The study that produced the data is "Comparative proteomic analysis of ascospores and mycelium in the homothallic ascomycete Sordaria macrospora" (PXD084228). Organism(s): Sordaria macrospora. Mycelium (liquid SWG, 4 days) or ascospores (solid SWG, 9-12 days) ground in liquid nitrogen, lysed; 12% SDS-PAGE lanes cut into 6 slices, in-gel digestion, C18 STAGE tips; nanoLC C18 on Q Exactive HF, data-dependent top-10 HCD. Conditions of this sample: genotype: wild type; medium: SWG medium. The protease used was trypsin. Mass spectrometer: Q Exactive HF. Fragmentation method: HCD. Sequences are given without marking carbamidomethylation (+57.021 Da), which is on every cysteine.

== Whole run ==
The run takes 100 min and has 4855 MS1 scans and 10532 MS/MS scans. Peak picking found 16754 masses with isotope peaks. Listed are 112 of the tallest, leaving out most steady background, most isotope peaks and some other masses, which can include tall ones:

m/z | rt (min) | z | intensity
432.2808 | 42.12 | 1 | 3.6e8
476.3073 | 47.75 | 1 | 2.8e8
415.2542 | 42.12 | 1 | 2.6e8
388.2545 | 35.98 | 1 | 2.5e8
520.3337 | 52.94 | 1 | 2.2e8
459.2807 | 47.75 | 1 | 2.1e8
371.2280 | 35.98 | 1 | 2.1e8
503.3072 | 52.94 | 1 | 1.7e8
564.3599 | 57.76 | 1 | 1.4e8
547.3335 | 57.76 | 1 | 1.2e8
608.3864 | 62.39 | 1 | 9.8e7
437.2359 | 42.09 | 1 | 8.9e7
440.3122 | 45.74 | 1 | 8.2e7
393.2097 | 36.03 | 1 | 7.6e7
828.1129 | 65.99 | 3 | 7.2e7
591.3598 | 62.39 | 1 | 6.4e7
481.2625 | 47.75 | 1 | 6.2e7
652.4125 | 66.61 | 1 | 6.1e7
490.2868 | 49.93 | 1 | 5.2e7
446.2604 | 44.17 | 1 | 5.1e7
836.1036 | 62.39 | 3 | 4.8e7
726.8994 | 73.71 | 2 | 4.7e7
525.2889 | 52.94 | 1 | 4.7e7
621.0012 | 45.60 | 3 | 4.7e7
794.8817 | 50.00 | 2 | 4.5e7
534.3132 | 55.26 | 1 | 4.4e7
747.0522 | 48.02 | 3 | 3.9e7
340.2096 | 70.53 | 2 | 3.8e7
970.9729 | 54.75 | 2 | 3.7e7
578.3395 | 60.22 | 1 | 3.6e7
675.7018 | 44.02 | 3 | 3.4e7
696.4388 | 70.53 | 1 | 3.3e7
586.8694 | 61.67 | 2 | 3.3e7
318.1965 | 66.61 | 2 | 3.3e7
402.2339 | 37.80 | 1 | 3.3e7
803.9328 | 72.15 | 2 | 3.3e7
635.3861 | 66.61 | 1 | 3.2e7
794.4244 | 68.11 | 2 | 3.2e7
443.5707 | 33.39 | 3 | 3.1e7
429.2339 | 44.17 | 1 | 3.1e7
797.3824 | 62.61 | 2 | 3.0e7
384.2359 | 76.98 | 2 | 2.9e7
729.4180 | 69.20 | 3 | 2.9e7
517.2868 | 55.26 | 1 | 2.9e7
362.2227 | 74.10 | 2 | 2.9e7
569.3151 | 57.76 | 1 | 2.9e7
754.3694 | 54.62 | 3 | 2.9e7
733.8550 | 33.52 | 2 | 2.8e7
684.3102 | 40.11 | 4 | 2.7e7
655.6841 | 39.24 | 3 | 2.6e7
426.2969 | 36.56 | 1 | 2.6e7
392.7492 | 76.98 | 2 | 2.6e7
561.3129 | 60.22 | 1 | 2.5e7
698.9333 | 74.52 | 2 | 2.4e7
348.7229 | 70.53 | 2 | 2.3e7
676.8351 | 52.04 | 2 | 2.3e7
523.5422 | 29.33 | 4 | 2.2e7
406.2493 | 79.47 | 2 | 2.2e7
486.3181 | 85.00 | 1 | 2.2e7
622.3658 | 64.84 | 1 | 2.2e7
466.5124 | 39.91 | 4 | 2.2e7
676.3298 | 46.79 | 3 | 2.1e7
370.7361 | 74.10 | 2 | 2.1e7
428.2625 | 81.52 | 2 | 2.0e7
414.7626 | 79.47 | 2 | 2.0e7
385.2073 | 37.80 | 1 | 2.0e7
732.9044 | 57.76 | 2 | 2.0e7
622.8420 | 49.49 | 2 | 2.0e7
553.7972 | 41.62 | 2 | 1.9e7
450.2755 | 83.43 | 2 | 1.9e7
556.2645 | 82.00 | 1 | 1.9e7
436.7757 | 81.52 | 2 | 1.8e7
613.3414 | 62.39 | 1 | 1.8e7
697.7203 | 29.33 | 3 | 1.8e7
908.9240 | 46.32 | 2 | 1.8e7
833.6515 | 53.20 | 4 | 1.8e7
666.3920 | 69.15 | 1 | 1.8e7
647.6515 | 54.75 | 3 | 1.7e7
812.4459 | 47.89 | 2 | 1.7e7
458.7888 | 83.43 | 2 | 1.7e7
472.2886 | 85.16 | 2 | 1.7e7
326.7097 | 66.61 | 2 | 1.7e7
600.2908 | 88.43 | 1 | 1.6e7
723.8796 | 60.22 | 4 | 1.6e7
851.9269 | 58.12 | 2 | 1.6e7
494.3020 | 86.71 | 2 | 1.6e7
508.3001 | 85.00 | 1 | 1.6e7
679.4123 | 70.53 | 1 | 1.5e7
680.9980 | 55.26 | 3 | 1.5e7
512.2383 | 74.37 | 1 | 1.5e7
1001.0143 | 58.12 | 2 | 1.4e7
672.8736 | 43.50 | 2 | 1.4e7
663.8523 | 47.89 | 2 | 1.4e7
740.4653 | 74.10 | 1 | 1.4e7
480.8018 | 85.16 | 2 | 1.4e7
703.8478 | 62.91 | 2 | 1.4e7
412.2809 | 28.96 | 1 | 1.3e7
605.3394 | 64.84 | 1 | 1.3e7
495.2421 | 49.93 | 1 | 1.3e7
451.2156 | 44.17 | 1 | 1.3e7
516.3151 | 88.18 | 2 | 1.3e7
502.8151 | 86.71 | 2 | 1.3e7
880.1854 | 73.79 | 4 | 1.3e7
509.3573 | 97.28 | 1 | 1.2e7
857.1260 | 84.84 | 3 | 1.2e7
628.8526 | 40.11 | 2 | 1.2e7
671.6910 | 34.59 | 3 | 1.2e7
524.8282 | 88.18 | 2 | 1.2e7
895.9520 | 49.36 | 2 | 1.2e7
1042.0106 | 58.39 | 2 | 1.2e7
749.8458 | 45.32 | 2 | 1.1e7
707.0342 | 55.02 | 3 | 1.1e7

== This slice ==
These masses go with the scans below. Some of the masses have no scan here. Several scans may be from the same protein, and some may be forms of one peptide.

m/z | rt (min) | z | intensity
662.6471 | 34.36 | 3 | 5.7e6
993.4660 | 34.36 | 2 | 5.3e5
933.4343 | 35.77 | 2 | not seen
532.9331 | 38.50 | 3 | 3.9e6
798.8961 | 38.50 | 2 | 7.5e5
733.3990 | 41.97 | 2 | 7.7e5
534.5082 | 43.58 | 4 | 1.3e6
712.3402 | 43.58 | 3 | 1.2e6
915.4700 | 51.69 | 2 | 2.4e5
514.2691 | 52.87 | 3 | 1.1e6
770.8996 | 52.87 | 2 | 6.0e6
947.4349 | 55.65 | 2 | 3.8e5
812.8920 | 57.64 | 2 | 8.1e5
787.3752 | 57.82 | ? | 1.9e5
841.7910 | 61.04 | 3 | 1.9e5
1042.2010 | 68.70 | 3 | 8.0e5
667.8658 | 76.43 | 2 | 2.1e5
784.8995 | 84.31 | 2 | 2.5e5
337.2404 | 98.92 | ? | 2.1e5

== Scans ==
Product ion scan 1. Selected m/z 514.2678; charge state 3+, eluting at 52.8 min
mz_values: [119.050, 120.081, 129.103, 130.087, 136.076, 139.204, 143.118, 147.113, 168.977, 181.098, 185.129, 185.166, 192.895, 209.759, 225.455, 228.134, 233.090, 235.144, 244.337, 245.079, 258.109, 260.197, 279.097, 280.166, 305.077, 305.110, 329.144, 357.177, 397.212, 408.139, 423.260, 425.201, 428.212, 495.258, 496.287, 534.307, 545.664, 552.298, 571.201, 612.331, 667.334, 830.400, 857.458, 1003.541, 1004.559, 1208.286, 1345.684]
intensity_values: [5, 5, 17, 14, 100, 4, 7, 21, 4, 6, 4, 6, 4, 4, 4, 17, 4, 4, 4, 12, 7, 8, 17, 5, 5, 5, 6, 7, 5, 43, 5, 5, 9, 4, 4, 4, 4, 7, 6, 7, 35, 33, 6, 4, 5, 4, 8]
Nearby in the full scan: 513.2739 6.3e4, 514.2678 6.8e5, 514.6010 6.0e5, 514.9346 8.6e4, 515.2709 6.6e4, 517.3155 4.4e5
Interpretation: VQEALAVYDEYLK
Confidence: 99%
Source protein: Polyadenylate-binding protein (SMACR_03445, A0A8S8ZXM2)
Peak annotations:
mz,ion
147.113,y1
260.197,y2
423.260,y3
552.298,y4
667.334,y5
830.400,y6
228.134,b2
357.177,b3
428.212,b4
612.331,b6
129.103,y1-H2O
130.087,y1-NH3
185.129,internal-AL
245.079,internal-DE
258.109,internal-QE
279.097,internal-YD
329.144,internal-QEA
408.139,internal-YDE
571.201,internal-YDEY
136.076,immonium Y

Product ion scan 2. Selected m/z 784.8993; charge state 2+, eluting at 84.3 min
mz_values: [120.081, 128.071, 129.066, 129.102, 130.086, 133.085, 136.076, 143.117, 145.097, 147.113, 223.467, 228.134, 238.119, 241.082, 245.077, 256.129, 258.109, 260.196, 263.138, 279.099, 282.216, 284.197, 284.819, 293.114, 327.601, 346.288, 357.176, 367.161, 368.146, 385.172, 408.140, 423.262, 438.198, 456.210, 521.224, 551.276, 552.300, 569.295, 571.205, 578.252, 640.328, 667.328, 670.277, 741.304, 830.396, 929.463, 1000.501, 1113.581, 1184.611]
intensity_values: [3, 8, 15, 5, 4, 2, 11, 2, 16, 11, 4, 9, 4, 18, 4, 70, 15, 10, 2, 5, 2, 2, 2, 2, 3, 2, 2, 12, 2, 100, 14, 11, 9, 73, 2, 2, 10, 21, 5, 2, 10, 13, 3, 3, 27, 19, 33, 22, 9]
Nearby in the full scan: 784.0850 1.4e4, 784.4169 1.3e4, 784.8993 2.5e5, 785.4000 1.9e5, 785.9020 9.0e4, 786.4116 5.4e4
Against scan 1, the neutral mass is about 28.00 Da heavier. Shared peaks include scan 1's y1, y2, y3, y4, y5 and y6. Moved by the same mass: scan 1's b2 to 256.129, b3 to 385.172, b4 to 456.210, b6 to 640.328.
Interpretation: (+27.99)-VQEALAVYDEYLK
Confidence: 90%
Source protein: Polyadenylate-binding protein (SMACR_03445, A0A8S8ZXM2)
Peak annotations:
mz,ion
147.113,y1
260.196,y2
423.262,y3
552.300,y4
667.328,y5
830.396,y6
929.463,y7
1000.501,y8
1113.581,y9
1184.611,y10
128.071,b1
256.129,b2
385.172,b3
456.210,b4
569.295,b5
640.328,b6
129.102,y1-H2O
130.086,y1-NH3
238.119,b2-H2O
367.161,b3-H2O
368.146,b3-NH3
438.198,b4-H2O
551.276,b5-H2O
228.134,a2
357.176,a3
245.077,internal-DE
258.109,internal-QE
263.138,internal-VY
279.099,internal-YD
284.197,internal-LAV
293.114,internal-EY
408.140,internal-YDE
521.224,internal-DEYL
571.205,internal-YDEY
136.076,immonium Y

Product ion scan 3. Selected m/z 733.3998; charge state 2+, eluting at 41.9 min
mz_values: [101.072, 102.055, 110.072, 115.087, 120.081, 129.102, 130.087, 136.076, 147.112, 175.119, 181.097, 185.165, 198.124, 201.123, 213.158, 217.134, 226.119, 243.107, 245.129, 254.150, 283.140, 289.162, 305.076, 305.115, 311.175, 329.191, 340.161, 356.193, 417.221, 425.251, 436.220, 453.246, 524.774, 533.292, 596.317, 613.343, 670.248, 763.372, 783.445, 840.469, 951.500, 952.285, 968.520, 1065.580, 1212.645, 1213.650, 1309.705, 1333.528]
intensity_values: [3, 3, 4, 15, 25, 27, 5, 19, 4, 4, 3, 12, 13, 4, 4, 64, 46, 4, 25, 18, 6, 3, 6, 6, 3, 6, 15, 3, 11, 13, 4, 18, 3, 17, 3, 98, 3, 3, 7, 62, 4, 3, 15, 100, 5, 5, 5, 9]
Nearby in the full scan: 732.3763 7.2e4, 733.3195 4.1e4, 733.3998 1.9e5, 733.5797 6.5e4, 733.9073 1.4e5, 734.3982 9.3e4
Interpretation: GVPFPQGGIPVQGGR
Confidence: 99%
Source protein: Polyadenylate-binding protein (SMACR_03445, A0A8S8ZXM2)
Peak annotations:
mz,ion
175.119,y1
289.162,y3
417.221,y4
613.343,y6
783.445,y8
840.469,y9
968.520,y10
1065.580,y11
533.292,y11++
1212.645,y12
1309.705,y13
254.150,b3
596.317,y6-NH3
951.500,y10-NH3
129.102,a2
198.124,internal-PQ-CO
217.134,internal-PF-CO
226.119,internal-PQ
243.107,internal-QGG
245.129,internal-PF
283.140,internal-PQG
340.161,internal-PQGG
356.193,internal-QGGI
453.246,internal-PQGGI
101.072,immonium Q
120.081,immonium F
1213.650,y12 isotope

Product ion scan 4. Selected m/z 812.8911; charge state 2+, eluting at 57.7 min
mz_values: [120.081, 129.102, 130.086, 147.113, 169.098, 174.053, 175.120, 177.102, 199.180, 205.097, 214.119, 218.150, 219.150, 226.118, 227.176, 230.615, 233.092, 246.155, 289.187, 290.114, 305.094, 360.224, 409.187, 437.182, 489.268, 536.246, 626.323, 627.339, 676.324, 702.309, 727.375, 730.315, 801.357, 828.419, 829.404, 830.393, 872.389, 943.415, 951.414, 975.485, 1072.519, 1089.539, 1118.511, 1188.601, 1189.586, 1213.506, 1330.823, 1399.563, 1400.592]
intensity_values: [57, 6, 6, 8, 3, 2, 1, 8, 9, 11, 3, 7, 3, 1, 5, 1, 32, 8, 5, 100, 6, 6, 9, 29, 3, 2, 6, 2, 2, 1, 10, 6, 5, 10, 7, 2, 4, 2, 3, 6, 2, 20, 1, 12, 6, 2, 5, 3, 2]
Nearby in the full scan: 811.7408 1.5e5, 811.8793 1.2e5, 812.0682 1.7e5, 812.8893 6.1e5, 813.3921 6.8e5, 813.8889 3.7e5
Interpretation: (+27.99)-GFGFVNFTTHEAAAK
Confidence: 90%
Source protein: Polyadenylate-binding protein (SMACR_03445, A0A8S8ZXM2)
Peak annotations:
mz,ion
147.113,y1
218.150,y2
289.187,y3
360.224,y4
489.268,y5
626.323,y6
727.375,y7
828.419,y8
975.485,y9
1089.539,y10
1188.601,y11
233.092,b2
290.114,b3
437.182,b4
536.246,b5
129.102,y1-H2O
130.086,y1-NH3
1118.511,b10-H2O
205.097,a2
409.187,a4
214.119,internal-VN
120.081,immonium F

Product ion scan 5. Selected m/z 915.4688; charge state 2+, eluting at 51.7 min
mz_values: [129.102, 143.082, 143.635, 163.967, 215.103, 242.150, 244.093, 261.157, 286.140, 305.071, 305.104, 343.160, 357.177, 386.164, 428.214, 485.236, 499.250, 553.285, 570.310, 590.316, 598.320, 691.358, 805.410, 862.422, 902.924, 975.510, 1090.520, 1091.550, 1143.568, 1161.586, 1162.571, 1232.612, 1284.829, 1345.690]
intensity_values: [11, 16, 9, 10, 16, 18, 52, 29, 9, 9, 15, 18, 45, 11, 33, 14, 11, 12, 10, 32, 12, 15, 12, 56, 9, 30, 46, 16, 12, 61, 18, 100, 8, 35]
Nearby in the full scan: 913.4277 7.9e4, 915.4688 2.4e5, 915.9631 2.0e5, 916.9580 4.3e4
Interpretation: AAVDQLAADLGNTSLENK
Confidence: 99%
Source protein: Polyadenylate-binding protein (SMACR_03445, A0A8S8ZXM2)
Peak annotations:
mz,ion
261.157,y2
590.316,y5
691.358,y6
805.410,y7
862.422,y8
975.510,y9
1161.586,y11
1232.612,y12
1345.690,y13
143.082,b2
242.150,b3
357.177,b4
485.236,b5
598.320,b6
129.102,y1-H2O
1143.568,y11-H2O
215.103,internal-VD
244.093,internal-DQ
286.140,internal-AVD
343.160,internal-VDQ
428.214,internal-DQLA

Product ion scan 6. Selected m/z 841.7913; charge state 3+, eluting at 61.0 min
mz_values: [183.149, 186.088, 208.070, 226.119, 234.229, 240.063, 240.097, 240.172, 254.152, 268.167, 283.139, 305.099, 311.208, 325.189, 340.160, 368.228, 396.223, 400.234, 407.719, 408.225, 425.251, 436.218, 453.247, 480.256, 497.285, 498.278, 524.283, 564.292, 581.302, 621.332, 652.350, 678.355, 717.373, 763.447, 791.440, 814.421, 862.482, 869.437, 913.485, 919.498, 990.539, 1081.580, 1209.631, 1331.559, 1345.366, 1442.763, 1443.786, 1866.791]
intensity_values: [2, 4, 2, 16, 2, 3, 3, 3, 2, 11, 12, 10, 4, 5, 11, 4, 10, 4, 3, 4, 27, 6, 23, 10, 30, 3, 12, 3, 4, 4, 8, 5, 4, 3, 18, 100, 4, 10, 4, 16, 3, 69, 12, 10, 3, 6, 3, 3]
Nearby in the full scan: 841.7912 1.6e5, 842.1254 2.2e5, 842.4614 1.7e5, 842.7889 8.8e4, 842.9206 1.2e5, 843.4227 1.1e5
Interpretation: GPQGIPAGIPQGLQGAPAVPGYPPAGR
Confidence: 98%
Source protein: Polyadenylate-binding protein (SMACR_03445, A0A8S8ZXM2)
Peak annotations:
mz,ion
400.234,y4
497.285,y5
717.373,y7
814.421,y8
407.719,y8++
913.485,y9
1081.580,y11
1209.631,y13
283.139,b3
340.160,b4
453.247,b5
621.332,b7
678.355,b8
791.440,b9
1442.763,b16
480.256,y5-NH3
436.218,b5-NH3
425.251,a5
763.447,a9
186.088,internal-QG
226.119,internal-PQ
254.152,internal-VPG
268.167,internal-GIP
325.189,internal-AVPG
396.223,internal-PQGI
524.283,internal-PQGLQ
581.302,internal-PQGLQG

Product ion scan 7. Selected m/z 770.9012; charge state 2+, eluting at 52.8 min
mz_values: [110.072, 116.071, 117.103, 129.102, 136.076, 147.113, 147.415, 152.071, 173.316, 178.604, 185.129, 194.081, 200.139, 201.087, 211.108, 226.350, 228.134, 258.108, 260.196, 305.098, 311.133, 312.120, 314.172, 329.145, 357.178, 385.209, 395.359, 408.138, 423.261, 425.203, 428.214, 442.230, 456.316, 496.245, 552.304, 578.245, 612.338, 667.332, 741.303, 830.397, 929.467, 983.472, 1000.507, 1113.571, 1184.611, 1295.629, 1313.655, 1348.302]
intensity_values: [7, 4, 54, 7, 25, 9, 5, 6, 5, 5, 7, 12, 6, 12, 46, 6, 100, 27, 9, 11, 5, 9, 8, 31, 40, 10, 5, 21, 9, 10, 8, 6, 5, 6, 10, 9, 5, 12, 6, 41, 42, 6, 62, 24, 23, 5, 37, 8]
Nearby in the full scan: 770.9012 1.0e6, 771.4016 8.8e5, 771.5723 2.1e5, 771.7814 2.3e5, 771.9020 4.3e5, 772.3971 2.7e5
The same neutral mass as scan 1, in a different charge state and at about the same time. The peaks in common include that scan's b4, b6, y1, y2, y3, y4, y5 and y6.
Interpretation: VQEALAVYDEYLK
Confidence: 99%
Source protein: Polyadenylate-binding protein (SMACR_03445, A0A8S8ZXM2)
Peak annotations:
mz,ion
147.113,y1
260.196,y2
423.261,y3
552.304,y4
667.332,y5
830.397,y6
929.467,y7
1000.507,y8
1113.571,y9
1184.611,y10
1313.655,y11
228.134,b2
357.178,b3
428.214,b4
612.338,b6
129.102,y1-H2O
983.472,y8-NH3
211.108,b2-NH3
200.139,a2
185.129,internal-AL
201.087,internal-EA
258.108,internal-QE
311.133,internal-QEA-H2O
314.172,internal-EAL
329.145,internal-QEA
385.209,internal-EALA
408.138,internal-YDE
442.230,internal-QEAL
136.076,immonium Y

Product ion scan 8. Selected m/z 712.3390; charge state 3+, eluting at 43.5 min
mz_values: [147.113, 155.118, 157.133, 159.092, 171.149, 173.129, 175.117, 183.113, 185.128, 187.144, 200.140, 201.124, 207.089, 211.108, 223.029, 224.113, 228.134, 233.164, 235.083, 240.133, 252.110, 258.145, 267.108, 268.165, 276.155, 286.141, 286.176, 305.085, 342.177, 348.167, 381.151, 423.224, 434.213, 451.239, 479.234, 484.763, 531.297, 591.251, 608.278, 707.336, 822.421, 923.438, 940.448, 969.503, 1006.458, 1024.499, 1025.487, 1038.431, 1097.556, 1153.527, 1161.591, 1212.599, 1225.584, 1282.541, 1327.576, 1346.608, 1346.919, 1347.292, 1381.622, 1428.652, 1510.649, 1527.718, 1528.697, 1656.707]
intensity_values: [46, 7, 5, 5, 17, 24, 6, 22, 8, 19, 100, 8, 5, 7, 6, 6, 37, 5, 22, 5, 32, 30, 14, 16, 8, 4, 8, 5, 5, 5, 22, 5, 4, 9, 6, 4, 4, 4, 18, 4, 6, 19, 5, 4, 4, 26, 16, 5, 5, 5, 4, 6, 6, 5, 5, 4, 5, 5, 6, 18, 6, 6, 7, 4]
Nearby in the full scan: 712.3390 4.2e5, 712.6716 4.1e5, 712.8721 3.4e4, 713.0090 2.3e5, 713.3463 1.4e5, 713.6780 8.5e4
Interpretation: NINHEVTDDEFRELFEK
Confidence: 99%
Source protein: Polyadenylate-binding protein (SMACR_03445, A0A8S8ZXM2)
Peak annotations:
mz,ion
147.113,y1
276.155,y2
423.224,y3
484.763,y7++
1097.556,y8
1212.599,y9
1428.652,y11
1527.718,y12
228.134,b2
342.177,b3
479.234,b4
608.278,b5
707.336,b6
1038.431,b9
258.145,y2-H2O
211.108,b2-NH3
591.251,b5-NH3
200.140,a2
451.239,a4
173.129,internal-VT-CO
183.113,internal-VT-H2O
201.124,internal-VT
224.113,internal-NH-CO
252.110,internal-NH
267.108,internal-HE
381.151,internal-NHE

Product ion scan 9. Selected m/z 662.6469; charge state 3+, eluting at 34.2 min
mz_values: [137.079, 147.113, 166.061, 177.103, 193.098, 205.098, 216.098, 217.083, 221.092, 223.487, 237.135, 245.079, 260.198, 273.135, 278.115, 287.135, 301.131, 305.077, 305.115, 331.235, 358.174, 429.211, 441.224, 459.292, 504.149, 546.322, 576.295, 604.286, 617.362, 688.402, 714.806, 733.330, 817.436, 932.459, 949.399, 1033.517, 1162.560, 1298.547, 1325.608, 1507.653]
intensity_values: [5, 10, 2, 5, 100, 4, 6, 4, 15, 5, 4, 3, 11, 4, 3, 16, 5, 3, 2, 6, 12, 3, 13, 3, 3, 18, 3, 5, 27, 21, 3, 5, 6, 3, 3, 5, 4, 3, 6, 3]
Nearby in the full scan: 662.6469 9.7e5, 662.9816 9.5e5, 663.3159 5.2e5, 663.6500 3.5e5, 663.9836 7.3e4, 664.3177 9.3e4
Interpretation: GYGFVHYETDEAASQAIK
Confidence: 99%
Source protein: Polyadenylate-binding protein (SMACR_03445, A0A8S8ZXM2)
Peak annotations:
mz,ion
147.113,y1
260.198,y2
331.235,y3
459.292,y4
546.322,y5
617.362,y6
688.402,y7
817.436,y8
932.459,y9
1033.517,y10
1162.560,y11
1325.608,y12
221.092,b2
278.115,b3
1298.547,b11
193.098,a2
177.103,internal-GF-CO
205.098,internal-GF
216.098,internal-SQ
217.083,internal-TD
237.135,internal-VH
245.079,internal-DE
273.135,internal-HY-CO
287.135,internal-ASQ
301.131,internal-HY
358.174,internal-AASQ
441.224,internal-GFVH

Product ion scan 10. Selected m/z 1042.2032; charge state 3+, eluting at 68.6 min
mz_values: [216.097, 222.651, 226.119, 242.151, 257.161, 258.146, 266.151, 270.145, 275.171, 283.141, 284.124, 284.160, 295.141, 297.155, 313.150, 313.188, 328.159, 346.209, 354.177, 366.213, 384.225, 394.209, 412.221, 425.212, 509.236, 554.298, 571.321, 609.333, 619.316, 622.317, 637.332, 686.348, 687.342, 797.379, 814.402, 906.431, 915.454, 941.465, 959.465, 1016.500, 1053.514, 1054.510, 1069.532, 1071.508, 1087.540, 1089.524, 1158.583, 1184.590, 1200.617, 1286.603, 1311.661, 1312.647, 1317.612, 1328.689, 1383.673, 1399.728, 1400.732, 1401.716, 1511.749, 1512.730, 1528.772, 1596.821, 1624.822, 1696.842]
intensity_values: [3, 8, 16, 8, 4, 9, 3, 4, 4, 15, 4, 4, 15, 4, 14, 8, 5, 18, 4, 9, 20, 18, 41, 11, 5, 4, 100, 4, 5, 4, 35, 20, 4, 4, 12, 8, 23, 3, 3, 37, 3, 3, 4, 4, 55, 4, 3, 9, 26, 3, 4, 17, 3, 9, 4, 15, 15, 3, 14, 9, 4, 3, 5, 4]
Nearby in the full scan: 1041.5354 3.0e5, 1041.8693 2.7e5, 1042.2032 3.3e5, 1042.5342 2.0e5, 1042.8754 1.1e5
Interpretation: GASPVPGAPADLSAGSFLQAQLATTQDPQAQK as its M+2 isotope
Confidence: 60%
Alternatives: GASPVPGAPADLSAGSFLQ(+0.98)AQLATTQDPQAQK as its M+1 isotope (25%)
A deamidated peptide is hard to tell from a heavier isotope of the unmodified one.
Source protein: Polyadenylate-binding protein (SMACR_03445, A0A8S8ZXM2)
Peak annotations for the leading candidate:
mz,ion
275.171,y2
346.209,y3
571.321,y5
686.348,y6
814.402,y7
915.454,y8
1016.500,y9
1087.540,y10
1200.617,y11
1328.689,y12
1399.728,y13
216.097,b3
313.150,b4
412.221,b5
637.332,b8
257.161,y2-H2O
258.146,y2-NH3
554.298,y5-NH3
797.379,y7-NH3
1069.532,y10-H2O
1311.661,y12-NH3
295.141,b4-H2O
394.209,b5-H2O
619.316,b8-H2O
384.225,a5
609.333,a8
226.119,internal-PQ
242.151,internal-LQ
266.151,internal-SPV-H2O
284.124,internal-PAD
284.160,internal-SPV
297.155,internal-PQA
313.188,internal-LQA
509.236,internal-PGAPAD
1400.732,y13 isotope

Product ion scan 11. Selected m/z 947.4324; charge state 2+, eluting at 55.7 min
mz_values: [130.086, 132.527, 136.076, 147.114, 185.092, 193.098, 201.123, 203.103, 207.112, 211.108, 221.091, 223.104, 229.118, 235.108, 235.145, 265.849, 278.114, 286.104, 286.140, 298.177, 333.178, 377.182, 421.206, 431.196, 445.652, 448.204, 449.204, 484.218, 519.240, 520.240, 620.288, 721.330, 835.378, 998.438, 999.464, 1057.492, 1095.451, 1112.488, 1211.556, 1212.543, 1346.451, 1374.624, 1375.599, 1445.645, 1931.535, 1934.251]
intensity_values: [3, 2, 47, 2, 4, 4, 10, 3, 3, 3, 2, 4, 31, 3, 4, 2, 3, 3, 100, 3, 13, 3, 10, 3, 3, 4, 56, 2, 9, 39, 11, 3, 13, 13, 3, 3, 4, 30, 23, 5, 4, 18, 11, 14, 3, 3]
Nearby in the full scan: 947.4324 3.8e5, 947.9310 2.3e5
Interpretation: (+27.99)-SLGYAYVNYNTTADGEK
Confidence: 85%
Alternatives: something unlisted (15%)
Source protein: Polyadenylate-binding protein (SMACR_03445, A0A8S8ZXM2)
Peak annotations:
mz,ion
147.114,y1
333.178,y3
448.204,y4
519.240,y5
620.288,y6
721.330,y7
835.378,y8
998.438,y9
1112.488,y10
1211.556,y11
1374.624,y12
1445.645,y13
229.118,b2
286.140,b3
449.204,b4
520.240,b5
1375.599,b12
130.086,y1-NH3
1095.451,y10-NH3
211.108,b2-H2O
431.196,b4-H2O
201.123,a2
421.206,a4
185.092,internal-TT-H2O
193.098,internal-GY-CO
203.103,internal-TT
207.112,internal-YA-CO
221.091,internal-GY
235.108,internal-YA
278.114,internal-NY
377.182,internal-YVN
136.076,immonium Y

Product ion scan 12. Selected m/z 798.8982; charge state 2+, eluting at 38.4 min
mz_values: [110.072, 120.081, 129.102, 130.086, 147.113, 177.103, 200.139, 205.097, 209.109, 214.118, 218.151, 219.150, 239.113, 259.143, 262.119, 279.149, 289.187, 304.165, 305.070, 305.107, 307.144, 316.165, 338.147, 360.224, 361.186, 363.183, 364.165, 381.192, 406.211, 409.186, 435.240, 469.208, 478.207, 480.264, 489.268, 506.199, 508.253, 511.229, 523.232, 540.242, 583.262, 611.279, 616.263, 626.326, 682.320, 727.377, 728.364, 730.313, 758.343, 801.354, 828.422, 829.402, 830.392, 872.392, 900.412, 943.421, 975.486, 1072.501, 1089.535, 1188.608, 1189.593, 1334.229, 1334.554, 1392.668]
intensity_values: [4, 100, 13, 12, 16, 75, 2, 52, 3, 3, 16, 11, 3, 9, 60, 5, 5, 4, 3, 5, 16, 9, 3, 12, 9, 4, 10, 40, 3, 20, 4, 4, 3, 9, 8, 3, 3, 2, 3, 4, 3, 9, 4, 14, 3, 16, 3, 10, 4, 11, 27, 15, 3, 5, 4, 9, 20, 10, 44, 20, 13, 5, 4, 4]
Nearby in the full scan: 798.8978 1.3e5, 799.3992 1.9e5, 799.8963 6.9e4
Compared with scan 4, the neutral mass is about 27.99 Da lighter. The peaks in common include that scan's y4, y5, y6, y7, y8, y9, y10 and y11. Shifted by that mass: scan 4's b4 to 409.186, b5 to 508.253.
Interpretation: GFGFVNFTTHEAAAK
Confidence: 99%
Source protein: Polyadenylate-binding protein (SMACR_03445, A0A8S8ZXM2)
Peak annotations:
mz,ion
147.113,y1
218.151,y2
289.187,y3
360.224,y4
489.268,y5
626.326,y6
727.377,y7
828.422,y8
975.486,y9
1089.535,y10
1188.608,y11
205.097,b2
262.119,b3
409.186,b4
508.253,b5
129.102,y1-H2O
130.086,y1-NH3
200.139,y2-H2O
1072.501,y10-NH3
177.103,a2
381.192,a4
480.264,a5
214.118,internal-VN
239.113,internal-TH
304.165,internal-GFV
338.147,internal-HEA
361.186,internal-FVN
469.208,internal-TTHE
110.072,immonium H
120.081,immonium F

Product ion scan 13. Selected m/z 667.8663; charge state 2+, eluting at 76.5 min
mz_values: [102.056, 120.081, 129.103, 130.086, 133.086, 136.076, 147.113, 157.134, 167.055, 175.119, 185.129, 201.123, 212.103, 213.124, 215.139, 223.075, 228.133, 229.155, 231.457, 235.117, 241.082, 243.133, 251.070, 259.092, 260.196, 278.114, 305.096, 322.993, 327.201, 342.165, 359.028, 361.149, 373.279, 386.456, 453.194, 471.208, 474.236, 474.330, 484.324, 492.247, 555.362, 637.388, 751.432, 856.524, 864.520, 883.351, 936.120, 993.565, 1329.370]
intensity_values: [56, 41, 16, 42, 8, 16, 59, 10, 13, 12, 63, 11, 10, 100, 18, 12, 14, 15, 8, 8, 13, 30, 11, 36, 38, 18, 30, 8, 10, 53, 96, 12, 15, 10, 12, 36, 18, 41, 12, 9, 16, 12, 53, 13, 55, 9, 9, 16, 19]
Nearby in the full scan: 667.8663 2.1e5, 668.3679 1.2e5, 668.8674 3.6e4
Interpretation: (+27.99)-ALEELNYTLIK
Confidence: 90%
Source protein: Polyadenylate-binding protein (SMACR_03445, A0A8S8ZXM2)
Peak annotations:
mz,ion
147.113,y1
260.196,y2
373.279,y3
474.330,y4
637.388,y5
751.432,y6
864.520,y7
993.565,y8
213.124,b2
342.165,b3
471.208,b4
129.103,y1-H2O
130.086,y1-NH3
453.194,b4-H2O
185.129,a2
215.139,internal-TL
228.133,internal-LN
241.082,internal-EE-H2O
243.133,internal-LE
259.092,internal-EE
278.114,internal-NY
492.247,internal-LNYT
102.056,immonium E
136.076,immonium Y

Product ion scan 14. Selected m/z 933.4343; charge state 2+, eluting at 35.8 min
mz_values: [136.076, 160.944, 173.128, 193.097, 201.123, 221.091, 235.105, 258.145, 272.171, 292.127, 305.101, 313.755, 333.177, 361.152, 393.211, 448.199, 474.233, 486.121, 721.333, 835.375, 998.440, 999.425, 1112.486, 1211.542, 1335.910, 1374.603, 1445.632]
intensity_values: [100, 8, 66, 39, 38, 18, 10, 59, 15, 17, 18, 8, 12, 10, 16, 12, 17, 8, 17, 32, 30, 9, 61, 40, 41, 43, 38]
Relative to scan 11, this peptide measures about 28.00 Da lighter. The peaks in common include scan 11's y4, y7, y8, y9, y10, y11, y12 and y13. Moved by the same mass: that scan's b2 to 201.123, b3 to 258.145.
Interpretation: SLGYAYVNYNTTADGEK
Confidence: 99%
Source protein: Polyadenylate-binding protein (SMACR_03445, A0A8S8ZXM2)
Peak annotations:
mz,ion
333.177,y3
448.199,y4
721.333,y7
835.375,y8
998.440,y9
1112.486,y10
1211.542,y11
1374.603,y12
1445.632,y13
201.123,b2
258.145,b3
474.233,b5-H2O
173.128,a2
193.097,internal-GY-CO
221.091,internal-GY
235.105,internal-YA
292.127,internal-GYA
136.076,immonium Y

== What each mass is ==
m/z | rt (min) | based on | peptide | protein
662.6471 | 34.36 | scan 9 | GYGFVHYETDEAASQAIK | Polyadenylate-binding protein (A0A8S8ZXM2)
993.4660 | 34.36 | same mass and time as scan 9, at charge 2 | GYGFVHYETDEAASQAIK | Polyadenylate-binding protein (A0A8S8ZXM2)
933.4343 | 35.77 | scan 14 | SLGYAYVNYNTTADGEK | Polyadenylate-binding protein (A0A8S8ZXM2)
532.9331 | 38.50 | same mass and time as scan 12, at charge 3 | GFGFVNFTTHEAAAK | Polyadenylate-binding protein (A0A8S8ZXM2)
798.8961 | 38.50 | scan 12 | GFGFVNFTTHEAAAK | Polyadenylate-binding protein (A0A8S8ZXM2)
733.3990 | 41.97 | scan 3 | GVPFPQGGIPVQGGR | Polyadenylate-binding protein (A0A8S8ZXM2)
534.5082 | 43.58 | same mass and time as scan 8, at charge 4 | NINHEVTDDEFRELFEK | Polyadenylate-binding protein (A0A8S8ZXM2)
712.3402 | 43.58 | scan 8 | NINHEVTDDEFRELFEK | Polyadenylate-binding protein (A0A8S8ZXM2)
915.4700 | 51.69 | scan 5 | AAVDQLAADLGNTSLENK | Polyadenylate-binding protein (A0A8S8ZXM2)
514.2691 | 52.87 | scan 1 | VQEALAVYDEYLK | Polyadenylate-binding protein (A0A8S8ZXM2)
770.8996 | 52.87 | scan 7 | VQEALAVYDEYLK | Polyadenylate-binding protein (A0A8S8ZXM2)
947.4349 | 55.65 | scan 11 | (+27.99)-SLGYAYVNYNTTADGEK | Polyadenylate-binding protein (A0A8S8ZXM2)
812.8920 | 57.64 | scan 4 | (+27.99)-GFGFVNFTTHEAAAK | Polyadenylate-binding protein (A0A8S8ZXM2)
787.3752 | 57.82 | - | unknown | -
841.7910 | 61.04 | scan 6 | GPQGIPAGIPQGLQGAPAVPGYPPAGR | Polyadenylate-binding protein (A0A8S8ZXM2)
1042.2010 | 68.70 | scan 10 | GASPVPGAPADLSAGSFLQAQLATTQDPQAQK as its M+2 isotope (uncertain) | Polyadenylate-binding protein (A0A8S8ZXM2)
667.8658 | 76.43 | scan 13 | (+27.99)-ALEELNYTLIK | Polyadenylate-binding protein (A0A8S8ZXM2)
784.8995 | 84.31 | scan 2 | (+27.99)-VQEALAVYDEYLK | Polyadenylate-binding protein (A0A8S8ZXM2)
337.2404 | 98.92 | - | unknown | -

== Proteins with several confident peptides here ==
- Scans 1, 2, 3, 4, 5, 6, 7, 8, 9, 10, 11, 12, 13 and 14: 10 peptides of Polyadenylate-binding protein (SMACR_03445, A0A8S8ZXM2). These scans cover residues 7-24, 101-128, 190-207, 248-264, 283-297, 518-532, 594-620, 642-673 and 721-733 of its 765 residues.